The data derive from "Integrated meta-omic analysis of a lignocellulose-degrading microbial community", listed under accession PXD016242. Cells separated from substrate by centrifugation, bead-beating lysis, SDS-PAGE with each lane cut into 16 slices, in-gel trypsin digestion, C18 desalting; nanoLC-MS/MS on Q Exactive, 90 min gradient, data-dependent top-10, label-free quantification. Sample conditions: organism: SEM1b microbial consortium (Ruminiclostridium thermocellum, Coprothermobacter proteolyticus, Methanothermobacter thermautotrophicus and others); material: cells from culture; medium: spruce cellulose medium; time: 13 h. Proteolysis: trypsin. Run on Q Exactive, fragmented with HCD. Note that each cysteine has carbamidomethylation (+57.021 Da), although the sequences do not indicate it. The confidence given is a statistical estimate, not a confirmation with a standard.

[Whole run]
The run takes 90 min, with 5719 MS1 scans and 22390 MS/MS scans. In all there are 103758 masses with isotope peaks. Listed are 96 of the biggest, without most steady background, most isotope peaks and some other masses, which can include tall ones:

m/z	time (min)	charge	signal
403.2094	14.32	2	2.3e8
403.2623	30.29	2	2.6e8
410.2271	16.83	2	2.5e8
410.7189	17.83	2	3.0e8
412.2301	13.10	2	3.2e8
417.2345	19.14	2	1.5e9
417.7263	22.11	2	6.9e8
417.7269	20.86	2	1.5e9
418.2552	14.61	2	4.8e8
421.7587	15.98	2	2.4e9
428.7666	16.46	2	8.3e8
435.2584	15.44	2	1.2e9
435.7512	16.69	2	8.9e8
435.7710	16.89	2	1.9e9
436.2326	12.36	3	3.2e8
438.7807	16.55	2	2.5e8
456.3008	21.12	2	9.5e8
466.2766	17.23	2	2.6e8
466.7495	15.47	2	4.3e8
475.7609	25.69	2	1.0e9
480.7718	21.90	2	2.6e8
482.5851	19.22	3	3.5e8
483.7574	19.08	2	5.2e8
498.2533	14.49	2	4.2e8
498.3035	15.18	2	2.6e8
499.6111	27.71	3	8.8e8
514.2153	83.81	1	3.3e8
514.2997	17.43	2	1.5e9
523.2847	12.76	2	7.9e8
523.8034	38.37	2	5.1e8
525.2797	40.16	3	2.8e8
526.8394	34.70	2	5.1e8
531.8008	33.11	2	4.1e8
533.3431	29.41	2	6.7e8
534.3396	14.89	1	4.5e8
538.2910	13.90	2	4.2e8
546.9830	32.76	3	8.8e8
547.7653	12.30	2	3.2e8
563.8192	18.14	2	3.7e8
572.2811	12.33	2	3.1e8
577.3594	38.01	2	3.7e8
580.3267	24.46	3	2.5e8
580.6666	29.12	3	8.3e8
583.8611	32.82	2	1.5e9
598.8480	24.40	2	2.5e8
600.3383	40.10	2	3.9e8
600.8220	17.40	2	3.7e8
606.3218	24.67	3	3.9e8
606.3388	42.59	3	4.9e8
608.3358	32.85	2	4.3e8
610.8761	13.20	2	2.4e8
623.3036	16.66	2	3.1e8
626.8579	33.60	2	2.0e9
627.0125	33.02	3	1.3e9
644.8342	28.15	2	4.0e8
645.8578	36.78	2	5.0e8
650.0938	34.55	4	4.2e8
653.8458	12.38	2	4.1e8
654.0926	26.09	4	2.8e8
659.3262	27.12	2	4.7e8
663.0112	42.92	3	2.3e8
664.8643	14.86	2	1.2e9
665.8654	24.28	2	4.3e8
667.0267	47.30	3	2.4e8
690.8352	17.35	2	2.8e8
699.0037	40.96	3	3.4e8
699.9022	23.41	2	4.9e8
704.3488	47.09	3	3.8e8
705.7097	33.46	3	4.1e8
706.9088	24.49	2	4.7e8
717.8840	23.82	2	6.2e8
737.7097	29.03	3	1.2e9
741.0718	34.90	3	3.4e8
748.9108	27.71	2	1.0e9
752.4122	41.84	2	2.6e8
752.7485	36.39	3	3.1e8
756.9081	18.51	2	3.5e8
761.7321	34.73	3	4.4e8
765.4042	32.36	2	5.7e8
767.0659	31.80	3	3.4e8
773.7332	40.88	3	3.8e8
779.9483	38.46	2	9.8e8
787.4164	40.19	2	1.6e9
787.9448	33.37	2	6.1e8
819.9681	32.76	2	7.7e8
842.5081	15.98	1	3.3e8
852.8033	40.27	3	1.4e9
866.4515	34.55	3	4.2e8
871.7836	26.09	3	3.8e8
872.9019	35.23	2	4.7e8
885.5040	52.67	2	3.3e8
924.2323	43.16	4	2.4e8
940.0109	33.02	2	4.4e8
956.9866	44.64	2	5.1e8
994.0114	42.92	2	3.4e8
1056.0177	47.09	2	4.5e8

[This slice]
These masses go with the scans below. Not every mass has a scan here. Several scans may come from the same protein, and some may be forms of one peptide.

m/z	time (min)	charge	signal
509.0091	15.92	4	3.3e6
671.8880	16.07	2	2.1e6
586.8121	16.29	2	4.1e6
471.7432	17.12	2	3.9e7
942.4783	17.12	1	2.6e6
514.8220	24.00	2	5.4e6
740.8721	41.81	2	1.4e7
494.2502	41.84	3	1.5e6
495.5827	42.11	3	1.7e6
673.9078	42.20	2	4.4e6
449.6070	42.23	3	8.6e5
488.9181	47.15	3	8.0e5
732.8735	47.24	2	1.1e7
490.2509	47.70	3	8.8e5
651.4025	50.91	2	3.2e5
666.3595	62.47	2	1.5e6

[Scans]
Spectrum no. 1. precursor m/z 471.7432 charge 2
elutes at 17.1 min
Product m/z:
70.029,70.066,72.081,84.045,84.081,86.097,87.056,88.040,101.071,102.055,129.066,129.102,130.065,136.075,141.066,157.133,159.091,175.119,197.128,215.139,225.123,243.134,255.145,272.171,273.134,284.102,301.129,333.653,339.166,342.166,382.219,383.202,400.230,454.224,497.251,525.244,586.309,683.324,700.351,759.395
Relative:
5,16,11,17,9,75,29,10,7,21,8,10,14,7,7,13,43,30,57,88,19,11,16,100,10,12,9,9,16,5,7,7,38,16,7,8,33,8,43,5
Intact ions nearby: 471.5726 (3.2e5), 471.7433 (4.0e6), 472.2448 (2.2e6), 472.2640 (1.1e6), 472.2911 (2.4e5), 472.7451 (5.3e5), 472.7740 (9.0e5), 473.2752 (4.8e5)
Peptide: ELNWQPR 99%
Source protein: UDP-glucose 4-epimerase (Cthe_0186, A3DBU8, Acetivibrio thermocellus)
Peaks accounted for:
70.066  imm P
84.045  imm E-H2O
86.097  imm L/I
87.056  imm N
101.071  imm Q
102.055  a1
159.091  imm W
175.119  y1
215.139  a2
225.123  b2-H2O
243.134  b2
255.145  y2-NH3
272.171  y2
273.134  int NW-CO
301.129  int NW
339.166  b3-H2O
342.166  y5-NH3^2+
382.219  y3-H2O
383.202  y3-NH3
400.230  y3
525.244  b4-H2O
586.309  y4
683.324  y5-NH3
700.351  y5

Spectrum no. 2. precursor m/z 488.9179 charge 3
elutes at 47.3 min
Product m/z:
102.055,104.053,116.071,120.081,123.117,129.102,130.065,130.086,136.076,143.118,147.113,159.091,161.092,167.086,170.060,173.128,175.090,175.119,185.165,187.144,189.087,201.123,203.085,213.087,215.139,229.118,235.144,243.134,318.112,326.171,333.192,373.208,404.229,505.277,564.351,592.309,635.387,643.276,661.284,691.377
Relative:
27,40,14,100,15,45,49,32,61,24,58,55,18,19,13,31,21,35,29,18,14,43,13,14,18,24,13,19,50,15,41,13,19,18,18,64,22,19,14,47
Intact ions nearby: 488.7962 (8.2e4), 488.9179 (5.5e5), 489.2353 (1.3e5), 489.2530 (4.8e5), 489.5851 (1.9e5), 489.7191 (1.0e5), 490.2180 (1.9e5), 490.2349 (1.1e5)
Peptide: MADLETIVSTAWK 99%
Source protein: UDP-glucose 4-epimerase (Cthe_0186, A3DBU8, Acetivibrio thermocellus)
Peaks accounted for:
102.055  imm E
104.053  imm M
129.102  y1-H2O
130.086  y1-NH3
147.113  y1
159.091  imm W
161.092  int ST-CO
175.090  a2
187.144  int TI-CO
189.087  int ST
201.123  int DL-CO
203.085  b2
215.139  int TI
229.118  int DL
243.134  int LE
318.112  b3
333.192  y2
404.229  y3
505.277  y4
592.309  y5
643.276  b6-H2O
661.284  b6
691.377  y6

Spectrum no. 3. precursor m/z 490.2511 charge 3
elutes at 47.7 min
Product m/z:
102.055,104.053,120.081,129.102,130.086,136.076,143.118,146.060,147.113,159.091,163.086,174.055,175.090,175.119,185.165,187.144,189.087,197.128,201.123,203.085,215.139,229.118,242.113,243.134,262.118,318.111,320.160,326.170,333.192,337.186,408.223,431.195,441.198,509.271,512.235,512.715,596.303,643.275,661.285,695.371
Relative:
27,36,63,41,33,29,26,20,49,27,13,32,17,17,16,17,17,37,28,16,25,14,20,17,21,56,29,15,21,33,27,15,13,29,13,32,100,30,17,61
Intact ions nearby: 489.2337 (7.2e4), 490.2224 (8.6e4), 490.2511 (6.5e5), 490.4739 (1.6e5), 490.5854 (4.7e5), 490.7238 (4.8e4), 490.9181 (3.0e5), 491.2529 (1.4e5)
Relative to scan 2, this peptide measures about 4.00 Da heavier. The peaks in common include that scan's b2, b3, b6 and y1. Shifted by that mass: scan 2's y2 to 337.186, y3 to 408.223, y4 to 509.271, y5 to 596.303, y6 to 695.371.
Peptide: MADLETIVSTAW[Trp->Kynurenin]K 90%
Source protein: UDP-glucose 4-epimerase (Cthe_0186, A3DBU8, Acetivibrio thermocellus)
Peaks accounted for:
102.055  imm E
104.053  imm M
129.102  y1-H2O
130.086  y1-NH3
147.113  y1
159.091  imm W
175.090  a2
187.144  int TI-CO
189.087  int ST
197.128  int TI-H2O
201.123  int DL-CO
203.085  b2
215.139  int TI
229.118  int DL
243.134  int LE
262.118  int AW[Trp->Kynurenin]
318.111  b3
320.160  y2-NH3
337.186  y2
408.223  y3
431.195  b4
509.271  y4
596.303  y5
643.275  b6-H2O
661.285  b6
695.371  y6

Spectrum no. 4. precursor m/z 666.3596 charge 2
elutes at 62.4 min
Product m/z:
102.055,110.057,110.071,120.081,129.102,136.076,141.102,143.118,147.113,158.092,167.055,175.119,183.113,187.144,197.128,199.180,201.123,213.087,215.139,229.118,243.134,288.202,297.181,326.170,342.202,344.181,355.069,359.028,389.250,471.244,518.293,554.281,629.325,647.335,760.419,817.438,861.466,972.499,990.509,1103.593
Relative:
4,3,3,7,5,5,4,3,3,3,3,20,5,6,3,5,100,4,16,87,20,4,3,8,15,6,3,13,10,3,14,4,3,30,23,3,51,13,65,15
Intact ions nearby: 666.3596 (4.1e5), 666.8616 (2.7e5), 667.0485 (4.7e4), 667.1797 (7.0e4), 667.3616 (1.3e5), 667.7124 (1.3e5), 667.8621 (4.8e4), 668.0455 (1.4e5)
Peptide: DLIETIEETLR 99%
Source protein: Toxic anion resistance family protein (Cst_c05840, L7VM90, Thermoclostridium stercorarium)
Peaks accounted for:
102.055  imm E
158.092  y1-NH3
175.119  y1
187.144  int TI-CO
197.128  int TI-H2O
201.123  a2
215.139  int TI
229.118  b2
243.134  int IE
288.202  y2
326.170  int IET-H2O
342.202  b3
344.181  int IET
389.250  y3
471.244  b4
518.293  y4
554.281  b5-H2O
629.325  y5-H2O
647.335  y5
760.419  y6
861.466  y7
972.499  y8-H2O
990.509  y8
1103.593  y9

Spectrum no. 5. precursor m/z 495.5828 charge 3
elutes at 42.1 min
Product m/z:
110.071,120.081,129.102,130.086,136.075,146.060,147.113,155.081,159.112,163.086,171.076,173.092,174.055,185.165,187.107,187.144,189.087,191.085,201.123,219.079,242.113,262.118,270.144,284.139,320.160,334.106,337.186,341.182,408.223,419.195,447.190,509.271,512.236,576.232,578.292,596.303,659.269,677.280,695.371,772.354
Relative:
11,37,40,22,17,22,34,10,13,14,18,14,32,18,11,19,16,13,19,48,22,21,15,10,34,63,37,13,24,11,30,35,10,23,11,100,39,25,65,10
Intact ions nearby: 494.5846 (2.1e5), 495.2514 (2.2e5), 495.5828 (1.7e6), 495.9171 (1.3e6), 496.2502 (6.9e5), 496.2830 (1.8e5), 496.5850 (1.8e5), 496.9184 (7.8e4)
Relative to scan 3, this peptide measures about 16.00 Da heavier. The peaks in common include scan 3's y1, y2, y3, y4, y5 and y6. Shifted by that mass: that scan's b2 to 219.079, b3 to 334.106, b4 to 447.190, b6 to 677.280.
Peptide: M[Oxidation]ADLETIVSTAW[Trp->Kynurenin]K 90%
Source protein: UDP-glucose 4-epimerase (Cthe_0186, A3DBU8, Acetivibrio thermocellus)
Peaks accounted for:
129.102  y1-H2O
130.086  y1-NH3
147.113  y1
155.081  b2-CH4SO
159.112  int VS-CO
171.076  int ST-H2O
173.092  int TA
187.107  int VS
189.087  int ST
191.085  a2
219.079  b2
262.118  int AW[Trp->Kynurenin]
320.160  y2-NH3
334.106  b3
337.186  y2
408.223  y3
419.195  a4
447.190  b4
509.271  y4
512.236  b5-CH4SO
576.232  b5
578.292  y5-H2O
596.303  y5
659.269  b6-H2O
677.280  b6
695.371  y6
772.354  b7-H2O

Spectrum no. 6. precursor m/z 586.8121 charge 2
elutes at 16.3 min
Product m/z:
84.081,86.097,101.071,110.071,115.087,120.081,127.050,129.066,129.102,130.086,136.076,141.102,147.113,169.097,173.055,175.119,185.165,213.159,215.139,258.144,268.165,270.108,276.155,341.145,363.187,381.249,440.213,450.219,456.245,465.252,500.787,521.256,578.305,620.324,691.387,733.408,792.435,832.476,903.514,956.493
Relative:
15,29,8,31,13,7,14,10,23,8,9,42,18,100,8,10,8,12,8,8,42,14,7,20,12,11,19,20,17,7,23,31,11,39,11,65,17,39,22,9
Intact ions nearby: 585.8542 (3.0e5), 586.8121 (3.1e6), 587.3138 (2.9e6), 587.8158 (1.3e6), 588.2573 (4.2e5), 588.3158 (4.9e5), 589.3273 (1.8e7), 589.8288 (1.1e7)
Peptide: GDPAVLVASSEK 99%
Source protein: UDP-glucose 4-epimerase (Cthe_0186, A3DBU8, Acetivibrio thermocellus)
Peaks accounted for:
84.081  imm K-NH3
86.097  imm L/I
129.102  y1-H2O
130.086  y1-NH3
141.102  int PA-CO
147.113  y1
169.097  int PA
173.055  b2
185.165  int VL-CO
213.159  int VL
258.144  y2-H2O
268.165  int PAV
270.108  b3
276.155  y2
341.145  b4
363.187  y3
381.249  int PAVL
440.213  b5
450.219  y4
500.787  y10^2+
521.256  y5
620.324  y6
733.408  y7
832.476  y8
903.514  y9

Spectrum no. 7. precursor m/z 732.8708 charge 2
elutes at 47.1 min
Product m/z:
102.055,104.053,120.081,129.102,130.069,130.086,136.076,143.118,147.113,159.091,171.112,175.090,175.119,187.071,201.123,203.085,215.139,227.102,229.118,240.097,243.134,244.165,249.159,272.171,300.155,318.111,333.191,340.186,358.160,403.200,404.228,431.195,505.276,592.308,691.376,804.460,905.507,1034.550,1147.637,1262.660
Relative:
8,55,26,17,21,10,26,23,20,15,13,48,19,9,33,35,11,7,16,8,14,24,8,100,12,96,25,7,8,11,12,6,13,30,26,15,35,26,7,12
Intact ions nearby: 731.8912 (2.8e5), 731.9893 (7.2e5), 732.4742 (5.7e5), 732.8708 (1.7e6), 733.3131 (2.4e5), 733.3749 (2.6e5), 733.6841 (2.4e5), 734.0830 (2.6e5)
Same neutral mass as scan 2, at another charge and at about the same time. Recurring here: that scan's b2, b3, y1, y2, y3, y4, y5 and y6.
Peptide: MADLETIVSTAWK 99%
Source protein: UDP-glucose 4-epimerase (Cthe_0186, A3DBU8, Acetivibrio thermocellus)
Peaks accounted for:
102.055  imm E
104.053  imm M
129.102  y1-H2O
130.086  y1-NH3
147.113  y1
159.091  imm W
175.090  a2
187.071  int AD
201.123  int DL-CO
203.085  b2
215.139  int TI
229.118  int DL
243.134  int LE
300.155  int ADL
318.111  b3
333.191  y2
358.160  int DLE
403.200  a4
404.228  y3
431.195  b4
505.276  y4
592.308  y5
691.376  y6
804.460  y7
905.507  y8
1034.550  y9
1147.637  y10
1262.660  y11

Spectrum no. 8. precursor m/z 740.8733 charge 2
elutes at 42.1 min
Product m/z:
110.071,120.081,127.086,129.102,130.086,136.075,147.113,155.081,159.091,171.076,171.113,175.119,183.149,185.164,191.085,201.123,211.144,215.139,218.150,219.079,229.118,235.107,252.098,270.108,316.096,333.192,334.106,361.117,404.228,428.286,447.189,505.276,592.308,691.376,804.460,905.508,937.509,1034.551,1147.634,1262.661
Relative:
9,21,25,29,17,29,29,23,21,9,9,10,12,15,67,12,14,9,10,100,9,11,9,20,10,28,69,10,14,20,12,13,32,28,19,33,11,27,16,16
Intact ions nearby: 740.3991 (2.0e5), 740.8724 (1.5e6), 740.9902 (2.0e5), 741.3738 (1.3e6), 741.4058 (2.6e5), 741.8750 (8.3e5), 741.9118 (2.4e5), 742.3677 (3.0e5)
Compared with scan 5, this peptide measures about 3.99 Da lighter. Recurring here: scan 5's b2, b3, b4 and y1. Shifted by that mass: that scan's y2 to 333.192, y3 to 404.228, y4 to 505.276, y5 to 592.308, y6 to 691.376.
Peptide: M[Oxidation]ADLETIVSTAWK 99%
Source protein: UDP-glucose 4-epimerase (Cthe_0186, A3DBU8, Acetivibrio thermocellus)
Peaks accounted for:
129.102  y1-H2O
130.086  y1-NH3
147.113  y1
155.081  b2-CH4SO
159.091  imm W
191.085  a2
201.123  int DL-CO
215.139  int TI
219.079  b2
229.118  int DL
270.108  b3-CH4SO
316.096  b3-H2O
333.192  y2
334.106  b3
404.228  y3
447.189  b4
505.276  y4
592.308  y5
691.376  y6
804.460  y7
905.508  y8
1034.551  y9
1147.634  y10
1262.661  y11

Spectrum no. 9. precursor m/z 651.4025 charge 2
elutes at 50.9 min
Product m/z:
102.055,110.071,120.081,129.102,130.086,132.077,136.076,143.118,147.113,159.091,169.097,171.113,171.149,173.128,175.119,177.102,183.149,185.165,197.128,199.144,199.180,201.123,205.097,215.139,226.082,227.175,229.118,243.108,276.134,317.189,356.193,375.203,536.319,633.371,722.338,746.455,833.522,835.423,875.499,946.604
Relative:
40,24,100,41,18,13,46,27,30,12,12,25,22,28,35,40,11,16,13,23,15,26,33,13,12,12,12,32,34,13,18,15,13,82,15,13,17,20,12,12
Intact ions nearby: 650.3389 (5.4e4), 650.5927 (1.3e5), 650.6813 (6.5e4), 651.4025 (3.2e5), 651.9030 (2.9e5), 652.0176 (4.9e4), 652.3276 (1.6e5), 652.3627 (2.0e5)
Peptide: NQIIIAITLFR 99%
Source protein: Toxic anion resistance family protein (Cst_c05840, L7VM90, Thermoclostridium stercorarium)
Peaks accounted for:
120.081  imm F
175.119  y1
226.082  b2-NH3
243.108  b2
356.193  b3
536.319  y4
833.522  y7
946.604  y8
Probably co-isolated: GFAVVVVSEGAVLDESMLK (3+, m/z 650.68): y1 147.113, b2 205.097, b3 276.134, b4 375.203, y6 722.338, y7 835.423

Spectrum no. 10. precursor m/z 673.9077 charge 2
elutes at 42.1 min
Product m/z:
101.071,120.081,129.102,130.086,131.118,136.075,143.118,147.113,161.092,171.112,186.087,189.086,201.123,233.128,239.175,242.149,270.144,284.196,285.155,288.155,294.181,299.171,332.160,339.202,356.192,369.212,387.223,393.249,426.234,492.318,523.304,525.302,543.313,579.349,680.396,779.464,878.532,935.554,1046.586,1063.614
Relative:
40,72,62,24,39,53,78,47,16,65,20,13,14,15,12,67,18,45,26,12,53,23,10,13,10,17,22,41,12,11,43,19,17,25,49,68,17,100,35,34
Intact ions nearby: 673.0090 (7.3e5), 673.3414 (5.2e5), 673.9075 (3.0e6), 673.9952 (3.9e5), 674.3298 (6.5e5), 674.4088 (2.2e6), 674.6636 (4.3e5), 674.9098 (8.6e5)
Peptide: GLIQGVVTSVVFK 99%
Source protein: Spermidine/putrescine import ATP-binding protein PotA (potA, L7VNI4, Thermoclostridium stercorarium)
Peaks accounted for:
101.071  imm Q
120.081  imm F
129.102  y1-H2O
130.086  y1-NH3
143.118  a2
147.113  y1
161.092  int TS-CO
171.112  b2
186.087  int QG
189.086  int TS
201.123  int VT
242.149  int IQ
270.144  int VTS-H2O
284.196  b3
285.155  int QGV
288.155  int VTS
294.181  y2
299.171  int IQG
387.223  int VVTS
393.249  y3
492.318  y4
523.304  y10-H2O^2+
579.349  y5
680.396  y6
779.464  y7
878.532  y8
935.554  y9
1046.586  y10-NH3
1063.614  y10

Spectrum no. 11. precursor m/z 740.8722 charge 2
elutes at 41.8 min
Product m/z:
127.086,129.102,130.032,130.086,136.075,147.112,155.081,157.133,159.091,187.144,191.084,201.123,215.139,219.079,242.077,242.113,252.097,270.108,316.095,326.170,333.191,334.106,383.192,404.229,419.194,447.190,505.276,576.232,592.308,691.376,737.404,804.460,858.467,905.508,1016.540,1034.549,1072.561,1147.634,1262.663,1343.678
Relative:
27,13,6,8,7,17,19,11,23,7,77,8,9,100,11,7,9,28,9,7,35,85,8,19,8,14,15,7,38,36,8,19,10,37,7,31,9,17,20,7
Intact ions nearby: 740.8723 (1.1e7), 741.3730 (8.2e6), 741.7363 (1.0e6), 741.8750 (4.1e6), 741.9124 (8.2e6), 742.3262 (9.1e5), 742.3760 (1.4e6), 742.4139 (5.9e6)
Same precursor as scan 8 and at about the same time. Recurring here: that scan's y4, y5, y6, y7, y8, y9, y10 and y11.
Peptide: M[Oxidation]ADLETIVSTAWK 99%
Source protein: UDP-glucose 4-epimerase (Cthe_0186, A3DBU8, Acetivibrio thermocellus)
Peaks accounted for:
129.102  y1-H2O
130.086  y1-NH3
147.112  y1
155.081  b2-CH4SO
159.091  imm W
187.144  int TI-CO
191.084  a2
215.139  int TI
219.079  b2
270.108  b3-CH4SO
316.095  b3-H2O
333.191  y2
334.106  b3
383.192  b4-CH4SO
404.229  y3
419.194  a4
447.190  b4
505.276  y4
576.232  b5
592.308  y5
691.376  y6
804.460  y7
905.508  y8
1016.540  y9-H2O
1034.549  y9
1147.634  y10
1262.663  y11

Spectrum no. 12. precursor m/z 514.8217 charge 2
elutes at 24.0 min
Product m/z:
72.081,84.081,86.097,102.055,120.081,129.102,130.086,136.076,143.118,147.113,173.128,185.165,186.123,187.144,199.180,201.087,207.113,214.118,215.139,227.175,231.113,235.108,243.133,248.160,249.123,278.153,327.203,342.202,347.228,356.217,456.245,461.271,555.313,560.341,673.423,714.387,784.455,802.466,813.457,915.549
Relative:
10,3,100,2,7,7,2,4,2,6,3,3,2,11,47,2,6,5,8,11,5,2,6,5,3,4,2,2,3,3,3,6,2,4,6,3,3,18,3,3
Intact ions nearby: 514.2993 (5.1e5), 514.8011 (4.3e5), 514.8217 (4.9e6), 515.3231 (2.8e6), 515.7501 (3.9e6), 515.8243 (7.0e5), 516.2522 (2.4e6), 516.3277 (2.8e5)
Peptide: IIELVNVTK 99%
Source protein: Spermidine/putrescine import ATP-binding protein PotA (potA, L7VNI4, Thermoclostridium stercorarium)
Peaks accounted for:
72.081  imm V
84.081  imm K-NH3
86.097  imm L/I
102.055  imm E
129.102  y1-H2O
130.086  y1-NH3
147.113  y1
186.123  int VN-CO
199.180  a2
214.118  int VN
215.139  int IE-CO
227.175  b2
243.133  int IE
248.160  y2
327.203  int LVN
342.202  int ELV
347.228  y3
356.217  b3
456.245  int ELVN
461.271  y4
560.341  y5
673.423  y6
784.455  y7-H2O
802.466  y7
915.549  y8

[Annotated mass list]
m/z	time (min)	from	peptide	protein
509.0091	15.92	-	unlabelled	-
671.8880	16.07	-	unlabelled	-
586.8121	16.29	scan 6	GDPAVLVASSEK	UDP-glucose 4-epimerase (A3DBU8)
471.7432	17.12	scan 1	ELNWQPR	UDP-glucose 4-epimerase (A3DBU8)
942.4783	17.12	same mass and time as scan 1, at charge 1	ELNWQPR	UDP-glucose 4-epimerase (A3DBU8)
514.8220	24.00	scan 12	IIELVNVTK	potA
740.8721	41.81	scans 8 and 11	M[Oxidation]ADLETIVSTAWK	UDP-glucose 4-epimerase (A3DBU8)
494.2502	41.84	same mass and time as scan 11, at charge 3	M[Oxidation]ADLETIVSTAWK	UDP-glucose 4-epimerase (A3DBU8)
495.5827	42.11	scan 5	M[Oxidation]ADLETIVSTAW[Trp->Kynurenin]K	UDP-glucose 4-epimerase (A3DBU8)
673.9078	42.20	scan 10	GLIQGVVTSVVFK	potA
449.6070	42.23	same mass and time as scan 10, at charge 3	GLIQGVVTSVVFK	potA
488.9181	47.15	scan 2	MADLETIVSTAWK	UDP-glucose 4-epimerase (A3DBU8)
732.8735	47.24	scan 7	MADLETIVSTAWK	UDP-glucose 4-epimerase (A3DBU8)
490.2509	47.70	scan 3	MADLETIVSTAW[Trp->Kynurenin]K	UDP-glucose 4-epimerase (A3DBU8)
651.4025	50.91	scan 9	NQIIIAITLFR	Toxic anion resistance family protein (L7VM90)
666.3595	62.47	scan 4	DLIETIEETLR	Toxic anion resistance family protein (L7VM90)

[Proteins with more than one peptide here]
- Scans 1, 2, 3, 5, 6, 7, 8 and 11: 3 peptides of UDP-glucose 4-epimerase (Cthe_0186, A3DBU8, Acetivibrio thermocellus). These scans cover residues 308-319 and 323-342 of its 354 residues.
- Scans 4 and 9: 2 peptides of Toxic anion resistance family protein (Cst_c05840, L7VM90, Thermoclostridium stercorarium). These scans cover residues 264-274 and 327-337 of its 370 residues.
- Scans 10 and 12: 2 peptides of Spermidine/putrescine import ATP-binding protein PotA (potA, L7VNI4, Thermoclostridium stercorarium). These scans cover residues 5-13 and 289-301 of its 346 residues.